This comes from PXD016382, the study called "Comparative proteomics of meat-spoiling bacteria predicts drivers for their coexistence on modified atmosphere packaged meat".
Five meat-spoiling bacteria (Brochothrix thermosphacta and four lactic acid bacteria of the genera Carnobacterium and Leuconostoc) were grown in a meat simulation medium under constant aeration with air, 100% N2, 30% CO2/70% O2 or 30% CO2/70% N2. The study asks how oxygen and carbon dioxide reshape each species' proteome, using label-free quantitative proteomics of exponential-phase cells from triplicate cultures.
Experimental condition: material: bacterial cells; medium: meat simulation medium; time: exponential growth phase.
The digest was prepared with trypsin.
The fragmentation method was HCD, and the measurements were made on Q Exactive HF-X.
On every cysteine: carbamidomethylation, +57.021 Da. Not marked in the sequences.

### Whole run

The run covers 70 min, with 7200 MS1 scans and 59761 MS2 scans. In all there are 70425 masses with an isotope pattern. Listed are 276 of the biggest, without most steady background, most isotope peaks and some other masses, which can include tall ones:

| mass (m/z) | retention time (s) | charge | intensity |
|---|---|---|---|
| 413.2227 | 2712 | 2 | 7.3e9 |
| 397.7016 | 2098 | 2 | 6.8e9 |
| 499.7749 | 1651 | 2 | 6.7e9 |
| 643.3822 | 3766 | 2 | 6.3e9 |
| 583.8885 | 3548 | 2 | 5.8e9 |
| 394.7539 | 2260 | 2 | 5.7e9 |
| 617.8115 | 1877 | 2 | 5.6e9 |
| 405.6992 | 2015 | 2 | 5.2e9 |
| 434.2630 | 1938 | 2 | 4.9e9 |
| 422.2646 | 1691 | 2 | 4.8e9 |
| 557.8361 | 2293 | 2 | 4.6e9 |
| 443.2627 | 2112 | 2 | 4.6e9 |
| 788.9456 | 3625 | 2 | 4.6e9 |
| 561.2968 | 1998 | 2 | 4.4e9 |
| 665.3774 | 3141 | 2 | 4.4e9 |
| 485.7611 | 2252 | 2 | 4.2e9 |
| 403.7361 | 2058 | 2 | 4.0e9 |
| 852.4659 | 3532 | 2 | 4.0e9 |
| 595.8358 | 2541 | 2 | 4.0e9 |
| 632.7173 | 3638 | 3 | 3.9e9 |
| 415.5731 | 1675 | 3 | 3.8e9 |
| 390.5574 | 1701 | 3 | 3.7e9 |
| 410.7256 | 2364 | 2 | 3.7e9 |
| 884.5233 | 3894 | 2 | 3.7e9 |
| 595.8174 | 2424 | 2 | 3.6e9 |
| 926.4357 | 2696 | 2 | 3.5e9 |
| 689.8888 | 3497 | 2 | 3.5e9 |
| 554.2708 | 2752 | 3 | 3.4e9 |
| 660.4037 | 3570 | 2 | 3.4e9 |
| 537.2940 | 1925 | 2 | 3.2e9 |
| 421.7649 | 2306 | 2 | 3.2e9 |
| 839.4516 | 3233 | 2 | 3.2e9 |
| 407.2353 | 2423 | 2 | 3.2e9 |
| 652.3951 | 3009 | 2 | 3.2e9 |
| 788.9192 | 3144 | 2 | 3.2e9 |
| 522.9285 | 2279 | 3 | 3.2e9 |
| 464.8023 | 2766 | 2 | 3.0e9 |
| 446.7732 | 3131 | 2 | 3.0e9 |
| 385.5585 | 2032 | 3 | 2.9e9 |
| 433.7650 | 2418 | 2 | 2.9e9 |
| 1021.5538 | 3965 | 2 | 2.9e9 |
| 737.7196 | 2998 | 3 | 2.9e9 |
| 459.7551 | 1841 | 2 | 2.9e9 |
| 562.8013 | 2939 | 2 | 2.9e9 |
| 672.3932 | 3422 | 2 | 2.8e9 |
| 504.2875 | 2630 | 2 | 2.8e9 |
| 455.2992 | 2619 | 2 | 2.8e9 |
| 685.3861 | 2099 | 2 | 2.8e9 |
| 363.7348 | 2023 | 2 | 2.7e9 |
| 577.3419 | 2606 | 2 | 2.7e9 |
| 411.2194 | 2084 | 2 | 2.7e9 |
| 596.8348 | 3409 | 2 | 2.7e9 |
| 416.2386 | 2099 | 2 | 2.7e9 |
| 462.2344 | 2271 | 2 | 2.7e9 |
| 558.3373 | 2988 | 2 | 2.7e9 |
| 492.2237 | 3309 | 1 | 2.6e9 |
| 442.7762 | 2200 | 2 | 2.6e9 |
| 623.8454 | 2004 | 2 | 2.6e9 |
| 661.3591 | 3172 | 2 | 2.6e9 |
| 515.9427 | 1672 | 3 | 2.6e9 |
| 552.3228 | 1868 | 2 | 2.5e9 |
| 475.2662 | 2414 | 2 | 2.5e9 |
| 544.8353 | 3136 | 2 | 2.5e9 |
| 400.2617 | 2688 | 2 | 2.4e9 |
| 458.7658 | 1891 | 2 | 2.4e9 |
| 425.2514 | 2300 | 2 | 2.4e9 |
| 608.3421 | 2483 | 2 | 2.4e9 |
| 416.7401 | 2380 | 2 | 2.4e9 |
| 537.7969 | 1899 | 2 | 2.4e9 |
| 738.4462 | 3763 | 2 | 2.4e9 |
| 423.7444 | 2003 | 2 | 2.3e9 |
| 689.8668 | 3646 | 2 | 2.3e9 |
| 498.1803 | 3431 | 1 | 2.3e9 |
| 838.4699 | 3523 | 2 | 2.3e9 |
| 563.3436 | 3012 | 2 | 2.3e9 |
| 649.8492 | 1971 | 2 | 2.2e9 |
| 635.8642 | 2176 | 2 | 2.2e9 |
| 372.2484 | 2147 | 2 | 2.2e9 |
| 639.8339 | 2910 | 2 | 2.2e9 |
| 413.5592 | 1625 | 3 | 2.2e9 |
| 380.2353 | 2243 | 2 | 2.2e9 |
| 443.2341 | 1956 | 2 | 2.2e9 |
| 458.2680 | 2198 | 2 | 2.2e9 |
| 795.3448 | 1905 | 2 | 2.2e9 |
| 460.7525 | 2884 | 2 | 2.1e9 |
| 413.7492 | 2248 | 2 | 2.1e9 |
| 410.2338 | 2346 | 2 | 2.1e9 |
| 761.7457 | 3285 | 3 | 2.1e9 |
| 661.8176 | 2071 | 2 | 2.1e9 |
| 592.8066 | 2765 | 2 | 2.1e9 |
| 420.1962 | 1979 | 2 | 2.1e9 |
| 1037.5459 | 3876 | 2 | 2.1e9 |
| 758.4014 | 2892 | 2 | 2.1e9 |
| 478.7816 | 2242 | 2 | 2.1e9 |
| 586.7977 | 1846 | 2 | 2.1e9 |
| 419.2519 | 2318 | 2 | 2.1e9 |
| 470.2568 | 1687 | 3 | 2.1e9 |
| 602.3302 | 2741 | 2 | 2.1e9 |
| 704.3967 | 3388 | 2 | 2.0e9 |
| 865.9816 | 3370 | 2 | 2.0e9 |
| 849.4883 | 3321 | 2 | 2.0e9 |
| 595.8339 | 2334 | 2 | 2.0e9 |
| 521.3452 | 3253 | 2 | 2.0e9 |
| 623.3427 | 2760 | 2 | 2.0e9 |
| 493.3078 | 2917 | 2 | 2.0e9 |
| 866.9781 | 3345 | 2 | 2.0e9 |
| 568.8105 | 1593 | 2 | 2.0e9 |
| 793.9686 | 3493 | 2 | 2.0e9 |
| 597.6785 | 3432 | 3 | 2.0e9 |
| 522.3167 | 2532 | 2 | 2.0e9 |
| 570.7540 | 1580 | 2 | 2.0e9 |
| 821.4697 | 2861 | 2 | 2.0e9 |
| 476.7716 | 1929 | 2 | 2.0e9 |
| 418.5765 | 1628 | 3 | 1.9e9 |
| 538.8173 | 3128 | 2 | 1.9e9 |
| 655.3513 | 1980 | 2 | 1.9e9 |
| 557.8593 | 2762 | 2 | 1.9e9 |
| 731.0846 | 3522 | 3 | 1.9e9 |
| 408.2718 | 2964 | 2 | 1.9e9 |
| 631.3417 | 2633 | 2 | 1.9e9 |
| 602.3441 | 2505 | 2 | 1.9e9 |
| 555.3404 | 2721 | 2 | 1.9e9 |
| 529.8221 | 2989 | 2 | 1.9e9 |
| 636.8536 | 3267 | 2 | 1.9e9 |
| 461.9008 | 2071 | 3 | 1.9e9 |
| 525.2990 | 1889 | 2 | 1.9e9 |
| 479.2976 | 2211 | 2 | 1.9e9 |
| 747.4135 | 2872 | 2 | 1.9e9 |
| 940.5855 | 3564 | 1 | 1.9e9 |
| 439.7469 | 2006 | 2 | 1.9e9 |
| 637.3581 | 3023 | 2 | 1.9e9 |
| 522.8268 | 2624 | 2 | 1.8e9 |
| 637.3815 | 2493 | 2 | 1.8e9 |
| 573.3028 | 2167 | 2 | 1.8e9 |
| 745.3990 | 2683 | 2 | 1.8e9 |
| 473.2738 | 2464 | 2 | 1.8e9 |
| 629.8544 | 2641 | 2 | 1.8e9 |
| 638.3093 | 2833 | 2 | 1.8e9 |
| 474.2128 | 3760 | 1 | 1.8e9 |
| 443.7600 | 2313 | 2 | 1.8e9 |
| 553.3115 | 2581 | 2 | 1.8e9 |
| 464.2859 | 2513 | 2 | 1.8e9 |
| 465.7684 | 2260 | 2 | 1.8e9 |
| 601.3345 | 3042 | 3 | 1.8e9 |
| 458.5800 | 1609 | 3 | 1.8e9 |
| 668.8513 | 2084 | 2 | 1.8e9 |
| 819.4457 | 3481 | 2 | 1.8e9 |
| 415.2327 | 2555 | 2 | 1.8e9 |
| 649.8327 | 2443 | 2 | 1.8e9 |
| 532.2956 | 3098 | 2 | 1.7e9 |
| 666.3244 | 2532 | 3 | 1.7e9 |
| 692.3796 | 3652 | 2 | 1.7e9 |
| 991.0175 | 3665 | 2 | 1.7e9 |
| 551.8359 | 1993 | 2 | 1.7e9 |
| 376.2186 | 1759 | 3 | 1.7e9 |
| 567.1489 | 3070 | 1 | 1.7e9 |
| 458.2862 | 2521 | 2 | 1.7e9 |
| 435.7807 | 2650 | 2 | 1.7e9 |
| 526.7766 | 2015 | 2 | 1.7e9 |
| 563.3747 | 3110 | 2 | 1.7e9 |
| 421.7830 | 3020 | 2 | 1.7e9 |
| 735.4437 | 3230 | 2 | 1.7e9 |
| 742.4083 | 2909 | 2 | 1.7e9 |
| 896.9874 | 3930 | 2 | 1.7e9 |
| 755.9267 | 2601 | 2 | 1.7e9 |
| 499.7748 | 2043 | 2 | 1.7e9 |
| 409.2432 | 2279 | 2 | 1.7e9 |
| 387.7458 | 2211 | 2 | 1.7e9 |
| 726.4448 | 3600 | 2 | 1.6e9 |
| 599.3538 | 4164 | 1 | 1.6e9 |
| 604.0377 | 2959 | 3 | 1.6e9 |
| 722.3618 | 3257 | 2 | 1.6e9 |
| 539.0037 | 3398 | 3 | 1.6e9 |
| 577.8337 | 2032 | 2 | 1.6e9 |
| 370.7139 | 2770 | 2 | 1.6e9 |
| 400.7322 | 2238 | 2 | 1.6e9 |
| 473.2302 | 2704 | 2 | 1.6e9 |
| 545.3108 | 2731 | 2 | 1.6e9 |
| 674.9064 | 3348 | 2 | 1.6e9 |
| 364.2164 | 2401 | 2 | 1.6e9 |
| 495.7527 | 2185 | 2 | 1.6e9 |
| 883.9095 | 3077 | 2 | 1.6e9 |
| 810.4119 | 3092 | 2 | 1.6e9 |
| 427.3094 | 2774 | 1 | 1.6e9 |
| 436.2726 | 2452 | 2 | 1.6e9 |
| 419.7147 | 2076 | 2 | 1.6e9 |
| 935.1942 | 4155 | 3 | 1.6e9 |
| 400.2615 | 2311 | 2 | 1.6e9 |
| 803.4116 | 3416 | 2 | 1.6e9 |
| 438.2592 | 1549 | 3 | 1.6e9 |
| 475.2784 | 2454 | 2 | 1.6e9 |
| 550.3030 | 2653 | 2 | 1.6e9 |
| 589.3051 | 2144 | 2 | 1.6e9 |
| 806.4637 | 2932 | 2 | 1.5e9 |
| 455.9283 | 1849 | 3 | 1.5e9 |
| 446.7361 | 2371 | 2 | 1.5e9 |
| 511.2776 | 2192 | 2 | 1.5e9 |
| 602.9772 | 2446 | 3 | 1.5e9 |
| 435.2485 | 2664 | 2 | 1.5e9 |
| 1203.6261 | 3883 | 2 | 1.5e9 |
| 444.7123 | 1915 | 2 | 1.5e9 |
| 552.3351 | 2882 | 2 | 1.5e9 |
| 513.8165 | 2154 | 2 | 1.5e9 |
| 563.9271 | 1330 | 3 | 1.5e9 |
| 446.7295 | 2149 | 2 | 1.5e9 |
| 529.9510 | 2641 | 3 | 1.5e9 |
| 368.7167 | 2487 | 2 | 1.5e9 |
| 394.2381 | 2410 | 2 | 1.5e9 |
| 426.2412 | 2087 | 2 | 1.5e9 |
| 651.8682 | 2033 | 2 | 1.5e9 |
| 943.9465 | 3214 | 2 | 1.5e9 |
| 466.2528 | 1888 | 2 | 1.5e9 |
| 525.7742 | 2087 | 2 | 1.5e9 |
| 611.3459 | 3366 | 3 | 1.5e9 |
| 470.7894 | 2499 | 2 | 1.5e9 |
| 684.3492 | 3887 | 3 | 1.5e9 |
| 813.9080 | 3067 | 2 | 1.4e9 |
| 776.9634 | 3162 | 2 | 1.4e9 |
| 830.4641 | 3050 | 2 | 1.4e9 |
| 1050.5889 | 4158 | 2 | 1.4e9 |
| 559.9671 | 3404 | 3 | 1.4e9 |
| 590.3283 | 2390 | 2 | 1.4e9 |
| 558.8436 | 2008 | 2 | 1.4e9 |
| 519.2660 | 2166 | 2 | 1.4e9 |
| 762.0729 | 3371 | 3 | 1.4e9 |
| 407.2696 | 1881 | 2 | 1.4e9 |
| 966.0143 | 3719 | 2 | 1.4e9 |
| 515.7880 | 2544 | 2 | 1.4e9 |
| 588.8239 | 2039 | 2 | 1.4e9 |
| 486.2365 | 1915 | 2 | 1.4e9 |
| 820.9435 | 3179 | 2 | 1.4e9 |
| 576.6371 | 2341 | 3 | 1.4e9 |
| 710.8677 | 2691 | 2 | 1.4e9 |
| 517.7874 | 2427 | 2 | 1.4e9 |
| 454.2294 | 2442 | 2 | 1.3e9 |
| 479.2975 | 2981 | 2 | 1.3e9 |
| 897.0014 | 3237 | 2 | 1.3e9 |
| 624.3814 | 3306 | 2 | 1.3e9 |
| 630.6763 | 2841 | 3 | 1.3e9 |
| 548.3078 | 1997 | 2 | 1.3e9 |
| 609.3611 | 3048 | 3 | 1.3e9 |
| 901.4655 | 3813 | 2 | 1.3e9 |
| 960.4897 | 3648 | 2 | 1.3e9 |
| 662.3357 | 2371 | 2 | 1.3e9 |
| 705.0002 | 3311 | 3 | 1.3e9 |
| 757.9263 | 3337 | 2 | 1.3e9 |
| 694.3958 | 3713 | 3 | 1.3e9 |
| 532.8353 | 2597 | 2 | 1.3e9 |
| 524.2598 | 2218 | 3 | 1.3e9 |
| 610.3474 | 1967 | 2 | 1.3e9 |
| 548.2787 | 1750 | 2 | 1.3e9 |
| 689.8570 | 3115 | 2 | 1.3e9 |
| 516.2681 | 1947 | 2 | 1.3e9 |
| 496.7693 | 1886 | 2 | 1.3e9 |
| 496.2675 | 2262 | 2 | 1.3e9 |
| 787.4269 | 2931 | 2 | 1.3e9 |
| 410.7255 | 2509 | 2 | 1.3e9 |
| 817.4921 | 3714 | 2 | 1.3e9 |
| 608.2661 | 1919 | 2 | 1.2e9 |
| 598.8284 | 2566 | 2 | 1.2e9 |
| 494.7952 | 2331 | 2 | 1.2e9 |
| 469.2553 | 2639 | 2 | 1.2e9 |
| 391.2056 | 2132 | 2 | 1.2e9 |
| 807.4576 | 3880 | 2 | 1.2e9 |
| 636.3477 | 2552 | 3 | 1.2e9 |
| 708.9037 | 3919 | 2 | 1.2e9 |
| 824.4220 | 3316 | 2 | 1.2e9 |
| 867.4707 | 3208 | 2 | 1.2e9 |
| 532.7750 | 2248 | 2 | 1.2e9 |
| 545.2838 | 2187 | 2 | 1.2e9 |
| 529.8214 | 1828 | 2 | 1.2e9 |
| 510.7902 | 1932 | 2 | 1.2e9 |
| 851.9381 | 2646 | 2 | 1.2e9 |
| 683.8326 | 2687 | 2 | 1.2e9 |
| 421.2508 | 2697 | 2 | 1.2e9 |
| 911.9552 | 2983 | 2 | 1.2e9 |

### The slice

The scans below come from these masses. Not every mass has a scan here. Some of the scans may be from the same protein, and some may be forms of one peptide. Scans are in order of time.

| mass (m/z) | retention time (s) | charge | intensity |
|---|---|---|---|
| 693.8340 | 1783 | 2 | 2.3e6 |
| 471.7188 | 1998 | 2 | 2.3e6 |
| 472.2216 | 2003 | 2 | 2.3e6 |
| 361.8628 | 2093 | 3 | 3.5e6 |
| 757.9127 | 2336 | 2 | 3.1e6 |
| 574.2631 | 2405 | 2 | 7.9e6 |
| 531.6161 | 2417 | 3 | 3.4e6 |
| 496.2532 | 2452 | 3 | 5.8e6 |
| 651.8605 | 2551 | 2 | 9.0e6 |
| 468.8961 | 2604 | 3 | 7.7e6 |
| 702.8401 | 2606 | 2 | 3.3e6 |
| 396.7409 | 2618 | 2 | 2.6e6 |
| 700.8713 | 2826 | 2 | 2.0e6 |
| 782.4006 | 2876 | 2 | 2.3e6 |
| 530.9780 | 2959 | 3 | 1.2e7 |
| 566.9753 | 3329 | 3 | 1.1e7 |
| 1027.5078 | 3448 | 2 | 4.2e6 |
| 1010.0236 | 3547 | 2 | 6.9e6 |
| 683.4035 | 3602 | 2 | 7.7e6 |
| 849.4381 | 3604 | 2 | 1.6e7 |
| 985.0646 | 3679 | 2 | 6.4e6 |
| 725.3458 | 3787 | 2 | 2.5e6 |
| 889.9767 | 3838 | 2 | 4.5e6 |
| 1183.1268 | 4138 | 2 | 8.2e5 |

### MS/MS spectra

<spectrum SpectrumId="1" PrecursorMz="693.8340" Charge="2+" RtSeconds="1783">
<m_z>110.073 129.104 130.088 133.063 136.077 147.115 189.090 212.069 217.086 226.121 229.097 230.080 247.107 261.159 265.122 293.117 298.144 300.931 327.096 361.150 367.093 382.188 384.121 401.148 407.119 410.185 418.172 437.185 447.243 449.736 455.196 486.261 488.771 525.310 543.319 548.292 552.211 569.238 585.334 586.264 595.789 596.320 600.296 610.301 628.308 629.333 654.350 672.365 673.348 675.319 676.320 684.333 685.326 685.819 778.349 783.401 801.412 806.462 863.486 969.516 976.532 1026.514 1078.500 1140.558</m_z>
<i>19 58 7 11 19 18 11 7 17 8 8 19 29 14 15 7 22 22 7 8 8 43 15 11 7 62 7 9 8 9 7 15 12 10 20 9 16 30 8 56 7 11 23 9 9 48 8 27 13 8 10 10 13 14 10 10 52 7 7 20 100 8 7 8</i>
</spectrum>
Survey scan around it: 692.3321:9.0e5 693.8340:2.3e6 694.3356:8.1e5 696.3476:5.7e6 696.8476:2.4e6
Peptide call: DTVKVEEPAGNNN - 90%
Assignments: 133.063 = y1, 247.107 = y2, 361.150 = y3, 418.172 = y4, 586.264 = y6, 217.086 = b2, 543.319 = b5, 672.365 = b6, 801.412 = b7, 449.736 = b8^2, 1026.514 = b10, 1140.558 = b11, 229.097 = y2-H2O, 230.080 = y2-NH3, 401.148 = y4-NH3, 569.238 = y6-NH3, 298.144 = b3-H2O, 525.310 = b5-H2O, 654.350 = b6-H2O, 783.401 = b7-H2O, 189.090 = a2, 685.326 = precursor-NH3^2, 226.121 = PAG internal, 486.261 = KVEE internal

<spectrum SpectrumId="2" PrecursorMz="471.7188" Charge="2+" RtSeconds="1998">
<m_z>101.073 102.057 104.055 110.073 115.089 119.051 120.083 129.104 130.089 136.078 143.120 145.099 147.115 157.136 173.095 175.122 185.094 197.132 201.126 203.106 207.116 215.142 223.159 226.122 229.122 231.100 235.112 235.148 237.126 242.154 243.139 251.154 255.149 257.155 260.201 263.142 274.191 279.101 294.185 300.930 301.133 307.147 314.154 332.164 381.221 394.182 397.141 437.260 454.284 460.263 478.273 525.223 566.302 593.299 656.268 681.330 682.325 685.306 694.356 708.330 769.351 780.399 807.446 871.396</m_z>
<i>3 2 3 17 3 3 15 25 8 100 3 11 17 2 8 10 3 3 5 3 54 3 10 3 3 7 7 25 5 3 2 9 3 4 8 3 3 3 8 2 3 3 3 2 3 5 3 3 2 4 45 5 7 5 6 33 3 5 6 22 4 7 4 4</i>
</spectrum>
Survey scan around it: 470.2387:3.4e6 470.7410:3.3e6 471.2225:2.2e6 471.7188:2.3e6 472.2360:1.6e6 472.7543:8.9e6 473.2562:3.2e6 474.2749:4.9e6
Peptide call: AYDDPSFK - 99%
Assignments: 147.115 = y1, 294.185 = y2, 381.221 = y3, 478.273 = y4, 593.299 = y5, 708.330 = y6, 871.396 = y7, 235.112 = b2, 129.104 = y1-H2O, 130.089 = y1-NH3, 460.263 = y4-H2O, 207.116 = a2, 185.094 = PS internal, 279.101 = YD internal, 314.154 = PSF-H2O internal, 332.164 = PSF internal, 120.083 = F immonium, 136.078 = Y immonium

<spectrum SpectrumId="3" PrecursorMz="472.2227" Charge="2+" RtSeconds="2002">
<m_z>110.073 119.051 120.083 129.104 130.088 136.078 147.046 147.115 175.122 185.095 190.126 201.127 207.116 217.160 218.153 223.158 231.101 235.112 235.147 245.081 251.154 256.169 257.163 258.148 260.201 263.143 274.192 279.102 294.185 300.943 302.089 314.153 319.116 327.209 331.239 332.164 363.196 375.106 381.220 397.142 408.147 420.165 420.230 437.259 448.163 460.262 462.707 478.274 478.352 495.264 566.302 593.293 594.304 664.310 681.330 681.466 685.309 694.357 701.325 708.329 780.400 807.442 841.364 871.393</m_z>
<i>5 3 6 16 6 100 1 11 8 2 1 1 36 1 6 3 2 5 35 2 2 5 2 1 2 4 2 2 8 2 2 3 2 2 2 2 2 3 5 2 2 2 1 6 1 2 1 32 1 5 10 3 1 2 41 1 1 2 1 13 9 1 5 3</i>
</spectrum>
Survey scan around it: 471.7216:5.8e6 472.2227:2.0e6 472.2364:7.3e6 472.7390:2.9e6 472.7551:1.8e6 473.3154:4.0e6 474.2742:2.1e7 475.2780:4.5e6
Peptide call: AYDDPSFK via the M+1 peak - 99%
Assignments: 147.115 = y1, 294.185 = y2, 381.220 = y3, 478.274 = y4, 593.293 = y5, 708.329 = y6, 871.393 = y7, 235.112 = b2, 129.104 = y1-H2O, 130.088 = y1-NH3, 460.262 = y4-H2O, 207.116 = a2, 185.095 = PS internal, 279.102 = YD internal, 314.153 = PSF-H2O internal, 332.164 = PSF internal, 120.083 = F immonium, 136.078 = Y immonium

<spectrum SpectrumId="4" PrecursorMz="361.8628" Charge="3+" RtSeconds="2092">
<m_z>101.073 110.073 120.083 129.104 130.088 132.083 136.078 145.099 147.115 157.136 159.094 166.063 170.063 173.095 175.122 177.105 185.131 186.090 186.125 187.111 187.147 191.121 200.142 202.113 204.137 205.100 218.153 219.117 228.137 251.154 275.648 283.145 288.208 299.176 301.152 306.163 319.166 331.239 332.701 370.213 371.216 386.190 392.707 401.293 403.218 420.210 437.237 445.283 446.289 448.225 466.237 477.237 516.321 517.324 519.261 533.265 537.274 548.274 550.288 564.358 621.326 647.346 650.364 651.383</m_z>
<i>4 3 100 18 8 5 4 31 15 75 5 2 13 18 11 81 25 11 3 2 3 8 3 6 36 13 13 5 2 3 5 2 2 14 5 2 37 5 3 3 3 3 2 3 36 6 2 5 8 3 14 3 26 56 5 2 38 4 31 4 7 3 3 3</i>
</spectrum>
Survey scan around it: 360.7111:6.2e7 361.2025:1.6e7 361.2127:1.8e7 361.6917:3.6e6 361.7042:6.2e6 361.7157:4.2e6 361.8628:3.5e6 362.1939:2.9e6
Peptide call: WIHVAGTN(+0.98)GK - 90%
Assignments: 147.115 = y1, 204.137 = y2, 319.166 = y3, 420.210 = y4, 477.237 = y5, 548.274 = y6, 647.346 = y7, 392.707 = y8^2, 437.237 = b3, 129.104 = y1-H2O, 130.088 = y1-NH3, 186.125 = y2-H2O, 187.111 = y2-NH3, 301.152 = y3-H2O, 110.073 = H immonium, 159.094 = W immonium

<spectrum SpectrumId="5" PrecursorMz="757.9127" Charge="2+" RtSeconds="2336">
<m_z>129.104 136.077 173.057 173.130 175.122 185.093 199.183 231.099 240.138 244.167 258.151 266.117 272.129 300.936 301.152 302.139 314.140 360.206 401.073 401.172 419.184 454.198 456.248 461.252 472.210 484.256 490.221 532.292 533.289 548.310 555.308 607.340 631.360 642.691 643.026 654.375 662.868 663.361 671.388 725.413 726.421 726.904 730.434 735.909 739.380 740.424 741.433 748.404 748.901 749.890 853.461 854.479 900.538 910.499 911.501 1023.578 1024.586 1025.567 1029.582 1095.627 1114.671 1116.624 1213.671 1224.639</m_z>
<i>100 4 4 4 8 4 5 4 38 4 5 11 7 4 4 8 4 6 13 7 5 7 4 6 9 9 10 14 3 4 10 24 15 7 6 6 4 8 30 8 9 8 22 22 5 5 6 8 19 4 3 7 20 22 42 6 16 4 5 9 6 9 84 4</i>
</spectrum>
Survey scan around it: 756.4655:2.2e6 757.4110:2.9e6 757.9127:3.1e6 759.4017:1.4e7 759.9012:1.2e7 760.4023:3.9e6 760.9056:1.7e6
Peptide call: no reliable match

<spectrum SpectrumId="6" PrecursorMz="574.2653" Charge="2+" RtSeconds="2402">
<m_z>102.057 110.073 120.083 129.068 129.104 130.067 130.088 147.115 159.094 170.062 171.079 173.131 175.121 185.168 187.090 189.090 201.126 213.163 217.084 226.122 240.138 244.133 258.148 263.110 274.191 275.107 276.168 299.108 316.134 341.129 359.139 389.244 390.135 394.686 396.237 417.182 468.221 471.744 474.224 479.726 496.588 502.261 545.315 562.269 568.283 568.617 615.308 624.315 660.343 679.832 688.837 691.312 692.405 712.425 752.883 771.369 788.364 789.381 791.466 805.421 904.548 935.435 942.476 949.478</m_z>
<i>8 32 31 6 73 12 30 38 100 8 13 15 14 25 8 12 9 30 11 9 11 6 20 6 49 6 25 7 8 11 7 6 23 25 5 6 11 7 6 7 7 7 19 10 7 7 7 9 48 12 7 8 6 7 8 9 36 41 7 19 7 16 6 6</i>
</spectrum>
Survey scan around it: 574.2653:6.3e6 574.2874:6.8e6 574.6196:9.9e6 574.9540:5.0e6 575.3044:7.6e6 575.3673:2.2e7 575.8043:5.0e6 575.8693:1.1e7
Peptide call: none found

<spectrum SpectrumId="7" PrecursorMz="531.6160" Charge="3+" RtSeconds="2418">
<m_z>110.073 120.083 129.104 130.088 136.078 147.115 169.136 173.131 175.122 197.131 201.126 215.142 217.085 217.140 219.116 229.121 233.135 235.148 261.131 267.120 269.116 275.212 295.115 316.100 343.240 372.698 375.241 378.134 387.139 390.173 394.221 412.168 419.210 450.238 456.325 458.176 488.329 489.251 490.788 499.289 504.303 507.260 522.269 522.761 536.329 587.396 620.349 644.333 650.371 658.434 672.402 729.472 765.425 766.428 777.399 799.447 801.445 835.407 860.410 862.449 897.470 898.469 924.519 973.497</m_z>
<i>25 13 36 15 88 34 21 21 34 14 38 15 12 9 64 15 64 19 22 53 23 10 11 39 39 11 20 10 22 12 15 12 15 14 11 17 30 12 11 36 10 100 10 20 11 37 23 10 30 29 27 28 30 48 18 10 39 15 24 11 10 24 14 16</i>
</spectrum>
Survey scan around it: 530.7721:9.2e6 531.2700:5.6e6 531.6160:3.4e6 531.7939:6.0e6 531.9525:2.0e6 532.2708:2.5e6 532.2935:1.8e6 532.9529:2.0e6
Peptide call: SELKDTADLIGTSSR - 90%
Assignments: 175.122 = y1, 450.238 = y4, 507.260 = y5, 620.349 = y6, 217.085 = b2, 860.410 = b8, 973.497 = b9, 489.251 = y5-H2O

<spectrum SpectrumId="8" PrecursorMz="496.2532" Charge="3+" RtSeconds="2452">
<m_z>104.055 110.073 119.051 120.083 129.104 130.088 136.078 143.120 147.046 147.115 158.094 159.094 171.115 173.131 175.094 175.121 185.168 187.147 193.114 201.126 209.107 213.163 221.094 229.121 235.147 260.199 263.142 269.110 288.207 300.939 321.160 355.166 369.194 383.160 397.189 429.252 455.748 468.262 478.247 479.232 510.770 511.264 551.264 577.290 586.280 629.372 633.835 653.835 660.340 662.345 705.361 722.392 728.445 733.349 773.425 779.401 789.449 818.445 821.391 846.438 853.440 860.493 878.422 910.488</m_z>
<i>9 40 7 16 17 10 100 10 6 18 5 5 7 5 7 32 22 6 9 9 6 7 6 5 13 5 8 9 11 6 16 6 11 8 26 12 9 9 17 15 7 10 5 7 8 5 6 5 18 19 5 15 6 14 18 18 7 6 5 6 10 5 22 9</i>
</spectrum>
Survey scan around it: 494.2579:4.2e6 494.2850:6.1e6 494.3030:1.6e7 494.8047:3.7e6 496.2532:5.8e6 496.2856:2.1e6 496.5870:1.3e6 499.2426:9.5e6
Peptide call: YGLDQHINEELR - 99%
Assignments: 175.121 = y1, 288.207 = y2, 660.340 = y5, 773.425 = y6, 910.488 = y7, 455.748 = y7^2, 577.290 = y9^2, 633.835 = y10^2, 662.345 = y11^2, 221.094 = b2, 158.094 = y1-NH3, 510.770 = y8-H2O^2, 511.264 = y8-NH3^2, 653.835 = y11-NH3^2, 110.073 = H immonium, 136.078 = Y immonium

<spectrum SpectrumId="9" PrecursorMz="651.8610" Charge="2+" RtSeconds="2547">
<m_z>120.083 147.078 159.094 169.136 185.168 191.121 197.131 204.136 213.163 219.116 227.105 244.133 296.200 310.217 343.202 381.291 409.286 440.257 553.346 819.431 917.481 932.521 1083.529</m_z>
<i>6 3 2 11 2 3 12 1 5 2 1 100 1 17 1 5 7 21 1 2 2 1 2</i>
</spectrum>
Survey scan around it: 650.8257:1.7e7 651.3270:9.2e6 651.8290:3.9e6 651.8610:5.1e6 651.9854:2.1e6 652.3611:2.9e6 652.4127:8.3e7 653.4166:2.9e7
Peptide call: AGIELSNETQLK - 60%
Assignments: 819.431 = y7, 932.521 = y8

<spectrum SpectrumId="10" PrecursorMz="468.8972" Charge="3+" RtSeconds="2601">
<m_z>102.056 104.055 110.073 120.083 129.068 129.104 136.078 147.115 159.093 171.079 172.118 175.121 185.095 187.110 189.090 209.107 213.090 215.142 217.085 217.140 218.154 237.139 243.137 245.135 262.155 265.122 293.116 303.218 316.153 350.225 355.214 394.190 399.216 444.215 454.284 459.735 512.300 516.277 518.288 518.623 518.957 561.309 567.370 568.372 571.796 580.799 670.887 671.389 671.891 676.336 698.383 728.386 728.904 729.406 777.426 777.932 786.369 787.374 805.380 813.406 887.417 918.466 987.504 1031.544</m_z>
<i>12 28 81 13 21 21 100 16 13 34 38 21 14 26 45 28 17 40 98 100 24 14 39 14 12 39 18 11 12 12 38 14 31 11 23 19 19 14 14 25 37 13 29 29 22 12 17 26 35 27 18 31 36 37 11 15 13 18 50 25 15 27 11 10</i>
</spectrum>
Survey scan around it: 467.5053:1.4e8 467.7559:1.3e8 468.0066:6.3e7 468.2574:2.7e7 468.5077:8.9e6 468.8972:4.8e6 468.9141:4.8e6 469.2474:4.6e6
Peptide call: YEEAVDWIHSR - 99%
Assignments: 175.121 = y1, 262.155 = y2, 399.216 = y3, 512.300 = y4, 698.383 = y5, 813.406 = y6, 293.116 = b2, 265.122 = a2, 102.056 = E immonium, 110.073 = H immonium, 136.078 = Y immonium, 159.093 = W immonium
Another precursor seems to contribute: TDVPDFRPGDTVIVHAK [z=4] - 147.115 = y1, 217.085 = b2, 218.154 = y2, 316.153 = b3, 355.214 = y3, 454.284 = y4, 567.370 = y5

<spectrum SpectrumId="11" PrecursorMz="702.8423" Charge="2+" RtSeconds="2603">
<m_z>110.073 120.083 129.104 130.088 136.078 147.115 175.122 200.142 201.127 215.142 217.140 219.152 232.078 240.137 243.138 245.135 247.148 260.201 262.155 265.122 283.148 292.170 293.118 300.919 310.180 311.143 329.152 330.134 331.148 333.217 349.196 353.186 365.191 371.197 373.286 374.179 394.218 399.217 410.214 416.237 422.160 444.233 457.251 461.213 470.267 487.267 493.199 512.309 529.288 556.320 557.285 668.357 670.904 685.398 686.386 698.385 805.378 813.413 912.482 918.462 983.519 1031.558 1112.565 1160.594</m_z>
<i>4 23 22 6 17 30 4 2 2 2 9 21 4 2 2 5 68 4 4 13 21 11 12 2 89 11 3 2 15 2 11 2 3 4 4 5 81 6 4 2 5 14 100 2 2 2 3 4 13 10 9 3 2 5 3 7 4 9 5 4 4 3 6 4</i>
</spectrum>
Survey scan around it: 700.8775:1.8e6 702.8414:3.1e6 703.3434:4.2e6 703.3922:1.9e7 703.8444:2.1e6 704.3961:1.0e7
Same neutral mass as scan 10, at another charge and at about the same time. Recurring here: scan 10's b2, y1, y2, y3, y5 and y6.
Peptide call: YEEAVDWIHSR - 90%
Assignments: 175.122 = y1, 262.155 = y2, 399.217 = y3, 698.385 = y5, 813.413 = y6, 912.482 = y7, 983.519 = y8, 1112.565 = y9, 293.118 = b2, 422.160 = b3, 493.199 = b4, 265.122 = a2, 110.073 = H immonium, 136.078 = Y immonium
Another precursor seems to contribute: MIELIEDEEKR [z=2] - 245.135 = b2, 374.179 = b3, 487.267 = b4, 805.378 = y6, 918.462 = y7, 1031.558 = y8, 1160.594 = y9

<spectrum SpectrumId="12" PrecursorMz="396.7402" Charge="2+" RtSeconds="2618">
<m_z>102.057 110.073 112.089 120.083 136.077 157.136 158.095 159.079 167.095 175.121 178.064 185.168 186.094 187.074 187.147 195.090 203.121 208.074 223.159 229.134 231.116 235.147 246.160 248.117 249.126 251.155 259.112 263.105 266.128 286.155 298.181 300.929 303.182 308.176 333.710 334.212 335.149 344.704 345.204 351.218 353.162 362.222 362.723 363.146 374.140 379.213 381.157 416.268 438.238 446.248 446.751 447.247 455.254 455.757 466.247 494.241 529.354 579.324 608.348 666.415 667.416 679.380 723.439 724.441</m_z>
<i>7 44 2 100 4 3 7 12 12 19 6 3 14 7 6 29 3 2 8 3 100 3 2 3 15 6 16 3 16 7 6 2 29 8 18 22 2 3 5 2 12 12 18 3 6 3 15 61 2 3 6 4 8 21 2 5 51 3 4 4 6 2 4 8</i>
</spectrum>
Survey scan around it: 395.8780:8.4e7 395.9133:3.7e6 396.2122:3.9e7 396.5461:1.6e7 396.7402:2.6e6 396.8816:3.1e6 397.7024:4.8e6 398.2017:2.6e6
Peptide call: LAFNLSK - 90%
Assignments: 608.348 = y5, 679.380 = y6, 446.248 = b4, 157.136 = a2, 120.083 = F immonium

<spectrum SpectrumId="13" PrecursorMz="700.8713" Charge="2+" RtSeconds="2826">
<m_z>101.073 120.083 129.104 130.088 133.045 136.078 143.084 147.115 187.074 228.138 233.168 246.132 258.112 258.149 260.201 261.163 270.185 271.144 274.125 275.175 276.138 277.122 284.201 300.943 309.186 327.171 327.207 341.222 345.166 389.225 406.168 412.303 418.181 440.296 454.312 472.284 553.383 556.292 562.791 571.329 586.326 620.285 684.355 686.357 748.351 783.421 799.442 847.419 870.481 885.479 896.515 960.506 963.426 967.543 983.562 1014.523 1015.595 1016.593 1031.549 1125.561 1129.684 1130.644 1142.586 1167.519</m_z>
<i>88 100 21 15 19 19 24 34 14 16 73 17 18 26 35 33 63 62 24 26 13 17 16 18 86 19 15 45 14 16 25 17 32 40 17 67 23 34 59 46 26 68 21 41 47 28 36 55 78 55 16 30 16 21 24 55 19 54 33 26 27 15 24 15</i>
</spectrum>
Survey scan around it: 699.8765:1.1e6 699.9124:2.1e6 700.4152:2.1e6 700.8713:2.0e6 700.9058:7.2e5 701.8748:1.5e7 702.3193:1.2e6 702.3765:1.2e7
Peptide call: SGICIAIDGPAAAGK - 99%
Assignments: 147.115 = y1, 275.175 = y3, 571.329 = y7, 686.357 = y8, 799.442 = y9, 870.481 = y10, 983.562 = y11, 258.149 = b3, 418.181 = b4, 129.104 = y1-H2O, 130.088 = y1-NH3, 133.045 = C(cam) immonium

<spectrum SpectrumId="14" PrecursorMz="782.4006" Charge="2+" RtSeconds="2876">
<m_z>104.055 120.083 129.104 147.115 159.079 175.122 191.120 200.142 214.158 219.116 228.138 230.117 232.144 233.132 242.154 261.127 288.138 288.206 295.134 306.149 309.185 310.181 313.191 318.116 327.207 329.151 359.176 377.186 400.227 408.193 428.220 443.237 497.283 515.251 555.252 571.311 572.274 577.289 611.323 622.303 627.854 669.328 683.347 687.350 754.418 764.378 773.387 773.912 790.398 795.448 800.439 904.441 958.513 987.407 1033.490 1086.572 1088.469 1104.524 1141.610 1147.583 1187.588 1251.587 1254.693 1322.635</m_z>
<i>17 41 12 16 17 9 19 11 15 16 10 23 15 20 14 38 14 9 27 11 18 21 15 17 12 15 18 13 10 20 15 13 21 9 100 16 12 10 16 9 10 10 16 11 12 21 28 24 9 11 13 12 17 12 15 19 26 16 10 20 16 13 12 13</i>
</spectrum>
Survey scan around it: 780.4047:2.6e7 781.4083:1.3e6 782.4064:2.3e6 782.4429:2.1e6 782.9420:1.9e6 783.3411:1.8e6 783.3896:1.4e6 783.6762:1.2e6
Peptide call: QLAFAENGGVVMDGR - 90%
Assignments: 175.122 = y1, 232.144 = y2, 577.289 = y5, 790.398 = y8, 904.441 = y9, 1033.490 = y10, 1104.524 = y11, 1251.587 = y12, 1322.635 = y13, 242.154 = b2, 313.191 = b3, 1086.572 = b11, 443.237 = b4-NH3, 214.158 = a2, 773.387 = precursor-H2O^2, 104.055 = M immonium, 120.083 = F immonium

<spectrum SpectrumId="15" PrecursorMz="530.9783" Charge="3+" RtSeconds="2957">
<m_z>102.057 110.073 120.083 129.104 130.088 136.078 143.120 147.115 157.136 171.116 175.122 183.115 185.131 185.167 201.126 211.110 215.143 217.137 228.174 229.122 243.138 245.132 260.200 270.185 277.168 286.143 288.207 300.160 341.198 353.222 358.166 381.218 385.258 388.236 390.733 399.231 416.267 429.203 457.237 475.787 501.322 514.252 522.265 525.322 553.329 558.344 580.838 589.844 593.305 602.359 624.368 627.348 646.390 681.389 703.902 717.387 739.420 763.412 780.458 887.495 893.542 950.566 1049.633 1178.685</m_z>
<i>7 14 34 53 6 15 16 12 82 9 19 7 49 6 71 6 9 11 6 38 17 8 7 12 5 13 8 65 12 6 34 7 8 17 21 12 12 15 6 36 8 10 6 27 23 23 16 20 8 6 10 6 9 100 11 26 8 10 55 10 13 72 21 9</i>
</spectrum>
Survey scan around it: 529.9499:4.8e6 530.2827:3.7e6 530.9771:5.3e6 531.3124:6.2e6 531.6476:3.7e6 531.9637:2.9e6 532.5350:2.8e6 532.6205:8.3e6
Peptide call: LADIEVGLVGAHQLR - 99%
Assignments: 175.122 = y1, 288.207 = y2, 416.267 = y3, 553.329 = y4, 277.168 = y4^2, 624.368 = y5, 681.389 = y6, 341.198 = y6^2, 780.458 = y7, 390.733 = y7^2, 893.542 = y8, 950.566 = y9, 475.787 = y9^2, 1049.633 = y10, 525.322 = y10^2, 1178.685 = y11, 589.844 = y11^2, 646.390 = y12^2, 703.902 = y13^2, 739.420 = y14^2, 185.131 = b2, 300.160 = b3, 580.838 = y11-H2O^2, 157.136 = a2, 143.120 = GL-CO internal, 171.116 = GL internal, 201.126 = DI-CO internal, 215.143 = IE-CO internal, 229.122 = DI internal, 243.138 = IE internal, 270.185 = VGL internal, 286.143 = EVG internal, 358.166 = DIE internal, 399.231 = IEVG internal, 429.203 = ADIE internal, 457.237 = DIEV internal, 102.057 = E immonium, 110.073 = H immonium
Another precursor seems to contribute: TKFSELGLDENVLK [z=3] - 147.115 = y1, 260.200 = y2, 593.305 = b5, 602.359 = y5, 717.387 = y6, 763.412 = b7, 887.495 = y8

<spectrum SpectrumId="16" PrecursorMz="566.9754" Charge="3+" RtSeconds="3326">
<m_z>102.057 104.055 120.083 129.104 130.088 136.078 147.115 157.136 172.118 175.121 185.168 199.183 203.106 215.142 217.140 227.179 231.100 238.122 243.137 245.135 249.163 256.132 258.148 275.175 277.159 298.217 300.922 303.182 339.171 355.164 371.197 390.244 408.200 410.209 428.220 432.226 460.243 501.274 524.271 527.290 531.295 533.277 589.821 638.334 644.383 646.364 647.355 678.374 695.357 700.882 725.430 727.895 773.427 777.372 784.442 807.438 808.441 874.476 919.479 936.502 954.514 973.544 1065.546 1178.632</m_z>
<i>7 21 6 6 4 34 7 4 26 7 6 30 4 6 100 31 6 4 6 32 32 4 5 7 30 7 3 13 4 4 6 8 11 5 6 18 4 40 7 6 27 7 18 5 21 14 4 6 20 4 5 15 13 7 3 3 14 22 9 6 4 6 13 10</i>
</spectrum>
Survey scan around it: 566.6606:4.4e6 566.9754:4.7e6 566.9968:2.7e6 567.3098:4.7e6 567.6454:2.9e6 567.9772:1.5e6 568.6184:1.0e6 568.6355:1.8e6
Peptide call: MLYLLEQLGHPEQK - 99%
Assignments: 147.115 = y1, 275.175 = y2, 501.274 = y4, 638.334 = y5, 695.357 = y6, 808.441 = y7, 936.502 = y8, 1065.546 = y9, 533.277 = y9^2, 1178.632 = y10, 589.821 = y10^2, 646.364 = y11^2, 727.895 = y12^2, 784.442 = y13^2, 245.135 = b2, 408.200 = b3, 129.104 = y1-H2O, 130.088 = y1-NH3, 258.148 = y2-NH3, 919.479 = y8-NH3, 460.243 = y8-NH3^2, 524.271 = y9-H2O^2, 217.140 = a2, 199.183 = LL-CO internal, 215.142 = LE-CO internal, 227.179 = LL internal, 243.137 = LE internal, 249.163 = LY-CO internal, 277.159 = LY internal, 355.164 = PEQ internal, 371.197 = LEQ internal, 390.244 = LYL internal, 428.220 = EQLG internal, 102.057 = E immonium, 104.055 = M immonium, 136.078 = Y immonium

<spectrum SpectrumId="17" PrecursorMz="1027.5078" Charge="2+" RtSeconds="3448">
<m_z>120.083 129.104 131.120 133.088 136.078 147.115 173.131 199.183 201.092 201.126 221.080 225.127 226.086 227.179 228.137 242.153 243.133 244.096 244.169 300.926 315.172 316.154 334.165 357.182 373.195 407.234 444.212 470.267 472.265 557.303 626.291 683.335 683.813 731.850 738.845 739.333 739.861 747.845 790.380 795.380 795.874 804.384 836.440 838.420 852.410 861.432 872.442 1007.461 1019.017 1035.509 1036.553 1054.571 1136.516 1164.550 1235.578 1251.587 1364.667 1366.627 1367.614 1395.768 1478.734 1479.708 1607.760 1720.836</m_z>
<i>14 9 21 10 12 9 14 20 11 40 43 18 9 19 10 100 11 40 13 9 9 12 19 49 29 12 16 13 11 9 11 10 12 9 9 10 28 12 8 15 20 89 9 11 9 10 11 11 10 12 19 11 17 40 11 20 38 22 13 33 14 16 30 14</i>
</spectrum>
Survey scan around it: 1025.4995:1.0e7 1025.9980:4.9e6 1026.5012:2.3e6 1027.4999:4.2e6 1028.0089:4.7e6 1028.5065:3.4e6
Peptide call: no peptide assigned

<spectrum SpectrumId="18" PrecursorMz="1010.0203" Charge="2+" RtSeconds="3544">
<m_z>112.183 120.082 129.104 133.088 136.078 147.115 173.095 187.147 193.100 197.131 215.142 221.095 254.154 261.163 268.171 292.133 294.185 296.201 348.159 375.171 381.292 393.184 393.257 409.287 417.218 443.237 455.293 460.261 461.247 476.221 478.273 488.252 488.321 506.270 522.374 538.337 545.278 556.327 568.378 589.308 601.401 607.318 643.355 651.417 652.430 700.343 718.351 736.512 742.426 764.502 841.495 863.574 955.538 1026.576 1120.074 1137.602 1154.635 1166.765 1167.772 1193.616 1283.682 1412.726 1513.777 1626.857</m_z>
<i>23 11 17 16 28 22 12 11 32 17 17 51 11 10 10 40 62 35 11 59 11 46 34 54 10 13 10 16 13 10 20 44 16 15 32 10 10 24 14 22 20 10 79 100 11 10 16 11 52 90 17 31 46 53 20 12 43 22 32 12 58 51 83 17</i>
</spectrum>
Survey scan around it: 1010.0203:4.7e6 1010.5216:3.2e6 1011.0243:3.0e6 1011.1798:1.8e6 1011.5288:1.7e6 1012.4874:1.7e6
Peptide call: GYATLTEEQANVVSYVFK - 99%
Assignments: 147.115 = y1, 294.185 = y2, 393.257 = y3, 556.327 = y4, 643.355 = y5, 742.426 = y6, 841.495 = y7, 955.538 = y8, 1026.576 = y9, 1154.635 = y10, 1283.682 = y11, 1412.726 = y12, 1513.777 = y13, 1626.857 = y14, 221.095 = b2, 292.133 = b3, 393.184 = b4, 506.270 = b5, 607.318 = b6, 129.104 = y1-H2O, 1137.602 = y10-NH3, 375.171 = b4-H2O, 488.252 = b5-H2O, 589.308 = b6-H2O, 718.351 = b7-H2O, 193.100 = a2, 478.273 = a5, 173.095 = AT internal, 187.147 = TL-CO internal, 197.131 = TL-H2O internal, 215.142 = TL internal, 120.082 = F immonium, 136.078 = Y immonium

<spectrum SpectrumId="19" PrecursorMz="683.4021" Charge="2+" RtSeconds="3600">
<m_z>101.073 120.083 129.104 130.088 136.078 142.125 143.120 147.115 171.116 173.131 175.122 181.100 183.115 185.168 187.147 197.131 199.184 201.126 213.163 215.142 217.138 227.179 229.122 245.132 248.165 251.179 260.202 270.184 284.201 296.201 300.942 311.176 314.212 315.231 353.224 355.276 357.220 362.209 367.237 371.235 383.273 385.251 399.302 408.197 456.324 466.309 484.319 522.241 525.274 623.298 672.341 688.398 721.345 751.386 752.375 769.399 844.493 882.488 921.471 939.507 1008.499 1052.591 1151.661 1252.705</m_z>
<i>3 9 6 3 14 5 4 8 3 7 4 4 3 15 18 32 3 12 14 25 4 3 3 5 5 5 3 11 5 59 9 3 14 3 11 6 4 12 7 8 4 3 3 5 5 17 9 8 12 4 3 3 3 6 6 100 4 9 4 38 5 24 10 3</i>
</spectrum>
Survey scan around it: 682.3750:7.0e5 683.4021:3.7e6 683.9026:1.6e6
Peptide call: ITVLGIPFYNTK - 99%
Assignments: 147.115 = y1, 248.165 = y2, 362.209 = y3, 525.274 = y4, 672.341 = y5, 769.399 = y6, 882.488 = y7, 939.507 = y8, 1052.591 = y9, 1151.661 = y10, 1252.705 = y11, 215.142 = b2, 314.212 = b3, 484.319 = b5, 129.104 = y1-H2O, 130.088 = y1-NH3, 751.386 = y6-H2O, 752.375 = y6-NH3, 197.131 = b2-H2O, 296.201 = b3-H2O, 466.309 = b5-H2O, 187.147 = a2, 456.324 = a5, 143.120 = LG-CO internal, 171.116 = LG internal, 173.131 = TV-CO internal, 183.115 = TV-H2O internal, 185.168 = VL-CO internal, 201.126 = TV internal, 213.163 = VL internal, 217.138 = PF-CO internal, 245.132 = PF internal, 270.184 = VLG internal, 284.201 = LGI internal, 371.235 = TVLG internal, 383.273 = VLGI internal, 408.197 = PFY internal, 522.241 = PFYN internal, 120.083 = F immonium, 136.078 = Y immonium

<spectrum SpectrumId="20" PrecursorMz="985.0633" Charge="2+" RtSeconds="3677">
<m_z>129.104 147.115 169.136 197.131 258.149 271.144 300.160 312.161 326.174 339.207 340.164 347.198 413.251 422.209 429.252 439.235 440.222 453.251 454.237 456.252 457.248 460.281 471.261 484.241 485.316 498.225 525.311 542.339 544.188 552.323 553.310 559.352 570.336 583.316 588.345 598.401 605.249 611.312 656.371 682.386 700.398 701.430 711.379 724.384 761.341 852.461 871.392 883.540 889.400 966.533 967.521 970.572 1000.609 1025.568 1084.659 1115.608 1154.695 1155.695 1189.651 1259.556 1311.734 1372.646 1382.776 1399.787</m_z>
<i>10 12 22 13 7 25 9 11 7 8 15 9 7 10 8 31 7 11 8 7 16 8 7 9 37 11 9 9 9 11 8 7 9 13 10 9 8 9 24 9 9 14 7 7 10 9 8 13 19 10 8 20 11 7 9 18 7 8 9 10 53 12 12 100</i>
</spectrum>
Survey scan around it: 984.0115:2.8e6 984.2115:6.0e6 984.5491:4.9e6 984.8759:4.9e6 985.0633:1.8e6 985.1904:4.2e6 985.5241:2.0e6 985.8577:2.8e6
Peptide call: ISVNGVPISDESIVALVEK - 90%
Assignments: 147.115 = y1, 559.352 = y5, 1189.651 = y11, 1399.787 = y13, 700.398 = y13^2, 471.261 = b5, 570.336 = b6, 129.104 = y1-H2O, 258.149 = y2-H2O, 970.572 = y9-NH3, 1382.776 = y13-NH3, 453.251 = b5-H2O, 454.237 = b5-NH3, 552.323 = b6-H2O, 553.310 = b6-NH3, 542.339 = a6, 271.144 = VNG internal

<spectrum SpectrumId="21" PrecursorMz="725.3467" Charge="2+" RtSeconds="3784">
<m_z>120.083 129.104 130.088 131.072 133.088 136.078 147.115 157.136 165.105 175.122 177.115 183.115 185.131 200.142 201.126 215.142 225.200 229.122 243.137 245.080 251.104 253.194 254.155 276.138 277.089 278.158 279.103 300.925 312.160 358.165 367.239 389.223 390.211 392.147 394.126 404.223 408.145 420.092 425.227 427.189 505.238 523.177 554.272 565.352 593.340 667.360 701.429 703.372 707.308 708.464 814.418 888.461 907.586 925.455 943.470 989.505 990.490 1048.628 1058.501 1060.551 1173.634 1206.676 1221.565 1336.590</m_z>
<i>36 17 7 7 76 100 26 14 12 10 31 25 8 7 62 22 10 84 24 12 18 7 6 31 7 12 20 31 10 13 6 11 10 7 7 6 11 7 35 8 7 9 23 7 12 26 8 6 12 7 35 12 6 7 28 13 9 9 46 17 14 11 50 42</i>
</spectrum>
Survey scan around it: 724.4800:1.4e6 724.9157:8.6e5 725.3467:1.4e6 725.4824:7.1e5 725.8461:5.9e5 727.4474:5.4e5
Peptide call: no peptide assigned

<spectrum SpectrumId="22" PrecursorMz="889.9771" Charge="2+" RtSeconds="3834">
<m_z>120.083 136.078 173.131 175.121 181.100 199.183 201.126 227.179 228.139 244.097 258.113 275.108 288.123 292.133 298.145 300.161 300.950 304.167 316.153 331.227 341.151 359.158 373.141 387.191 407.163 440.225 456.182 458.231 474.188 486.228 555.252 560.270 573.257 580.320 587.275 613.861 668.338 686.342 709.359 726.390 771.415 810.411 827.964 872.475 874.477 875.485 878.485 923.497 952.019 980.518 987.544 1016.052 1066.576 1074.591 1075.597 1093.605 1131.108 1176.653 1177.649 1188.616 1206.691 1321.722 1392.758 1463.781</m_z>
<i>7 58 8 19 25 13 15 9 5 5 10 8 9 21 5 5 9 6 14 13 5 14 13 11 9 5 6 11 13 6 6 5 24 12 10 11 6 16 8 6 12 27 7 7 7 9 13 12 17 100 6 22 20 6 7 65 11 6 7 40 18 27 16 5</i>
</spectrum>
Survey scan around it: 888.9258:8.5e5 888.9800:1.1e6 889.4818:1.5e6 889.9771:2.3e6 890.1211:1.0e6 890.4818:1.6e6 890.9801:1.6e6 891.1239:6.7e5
Peptide call: VTDAADILGLTEYLER - 99%
Assignments: 175.121 = y1, 304.167 = y2, 580.320 = y4, 709.359 = y5, 810.411 = y6, 923.497 = y7, 980.518 = y8, 1093.605 = y9, 1206.691 = y10, 1321.722 = y11, 1392.758 = y12, 1463.781 = y13, 201.126 = b2, 316.153 = b3, 387.191 = b4, 458.231 = b5, 573.257 = b6, 686.342 = b7, 1075.597 = y9-H2O, 298.145 = b3-H2O, 440.225 = b5-H2O, 555.252 = b6-H2O, 668.338 = b7-H2O, 173.131 = a2, 199.183 = IL-CO internal, 227.179 = IL internal, 258.113 = DAA internal, 288.123 = TDA internal, 300.161 = ADI internal, 359.158 = TDAA internal, 373.141 = DAAD internal, 136.078 = Y immonium

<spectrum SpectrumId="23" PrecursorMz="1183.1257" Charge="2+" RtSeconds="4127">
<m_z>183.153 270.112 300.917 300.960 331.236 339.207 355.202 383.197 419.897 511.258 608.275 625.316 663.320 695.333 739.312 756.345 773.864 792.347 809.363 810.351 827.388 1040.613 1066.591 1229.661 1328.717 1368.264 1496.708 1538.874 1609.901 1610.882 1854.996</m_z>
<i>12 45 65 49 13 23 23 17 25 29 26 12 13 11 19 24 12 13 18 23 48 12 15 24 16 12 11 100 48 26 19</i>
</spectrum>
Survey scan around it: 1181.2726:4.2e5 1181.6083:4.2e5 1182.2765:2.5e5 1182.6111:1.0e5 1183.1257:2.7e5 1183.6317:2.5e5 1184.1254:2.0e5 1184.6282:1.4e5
Peptide call: DGPLQNMAPIVYEFSATSIIAK - 90%
Assignments: 331.236 = y3, 1066.591 = y10, 1229.661 = y11, 1328.717 = y12, 1538.874 = y14, 1609.901 = y15, 1854.996 = y17, 270.112 = b3, 383.197 = b4, 511.258 = b5, 756.345 = b7, 827.388 = b8, 608.275 = b6-NH3, 739.312 = b7-NH3, 809.363 = b8-H2O, 810.351 = b8-NH3, 355.202 = a4, 339.207 = PLQ internal

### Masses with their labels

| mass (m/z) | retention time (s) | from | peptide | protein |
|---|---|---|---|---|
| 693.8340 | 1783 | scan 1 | DTVKVEEPAGNNN | Phage major tail protein, TP901-1 family (A0A1D2KIC1) |
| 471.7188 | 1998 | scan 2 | AYDDPSFK | Glycosyltransferase (A0A291BY00) |
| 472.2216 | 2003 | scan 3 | AYDDPSFK via the M+1 peak | Glycosyltransferase (A0A291BY00) |
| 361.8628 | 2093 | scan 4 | WIHVAGTN(+0.98)GK | folC |
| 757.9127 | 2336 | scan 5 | unassigned | - |
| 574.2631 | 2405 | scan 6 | unassigned | - |
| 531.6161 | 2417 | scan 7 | SELKDTADLIGTSSR | Crp/Fnr family transcriptional regulator (A0A1D2L2V5) |
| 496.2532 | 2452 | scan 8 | YGLDQHINEELR | Crp/Fnr family transcriptional regulator (A0A1D2L2V5) |
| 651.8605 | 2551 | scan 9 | AGIELSNETQLK (uncertain) | cmk, if the peptide is right |
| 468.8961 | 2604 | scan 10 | YEEAVDWIHSR | folC |
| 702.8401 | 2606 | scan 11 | YEEAVDWIHSR | folC |
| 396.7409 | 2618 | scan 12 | LAFNLSK | msmX |
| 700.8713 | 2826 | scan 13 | SGICIAIDGPAAAGK | cmk |
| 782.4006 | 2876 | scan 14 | QLAFAENGGVVMDGR | cmk |
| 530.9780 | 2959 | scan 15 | LADIEVGLVGAHQLR | folC |
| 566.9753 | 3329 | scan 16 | MLYLLEQLGHPEQK | folC |
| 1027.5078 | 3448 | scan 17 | unassigned | - |
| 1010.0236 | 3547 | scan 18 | GYATLTEEQANVVSYVFK | Phage major tail protein, TP901-1 family (A0A1D2KIC1) |
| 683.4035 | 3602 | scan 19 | ITVLGIPFYNTK | Glycosyltransferase (A0A291BY00) |
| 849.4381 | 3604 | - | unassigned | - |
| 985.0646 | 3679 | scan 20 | ISVNGVPISDESIVALVEK | folC |
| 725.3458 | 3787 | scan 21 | unassigned | - |
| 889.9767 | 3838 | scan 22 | VTDAADILGLTEYLER | msmX |
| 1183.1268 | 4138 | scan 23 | DGPLQNMAPIVYEFSATSIIAK | Phage major tail protein, TP901-1 family (A0A1D2KIC1) |

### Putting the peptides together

- Scans 1, 18 and 23: 3 peptides of Phage major tail protein, TP901-1 family (BTBSAS_20276, A0A1D2KIC1). These scans cover residues 49-70 and 144-174 of its 174 residues.
- Scans 2, 3 and 19: 2 peptides of Glycosyltransferase (CNY62_06940, A0A291BY00). These scans cover residues 5-16 and 47-54 of its 243 residues.
- Scans 4, 10, 11, 15, 16 and 20: 5 peptides of Dihydrofolate synthase/folylpolyglutamate synthase (folC, A0A2X0R2X6). These scans cover residues 5-15, 27-40, 43-52, 85-103 and 247-261 of its 435 residues.
- Scans 7 and 8: 2 peptides of Crp/Fnr family transcriptional regulator (CNY62_03415, A0A1D2L2V5). These scans cover residues 29-40 and 186-200 of its 239 residues.
- Scans 12 and 22: 2 peptides of ABC transporter ATP-binding protein (msmX, A0A1D2K6B8). These scans cover residues 116-131 and 349-355 of its 368 residues.
- Scans 13 and 14: 2 peptides of Cytidylate kinase (cmk, A0A1D2LVR7). These scans cover residues 2-16 and 117-131 of its 227 residues. Scan 9 may belong here too.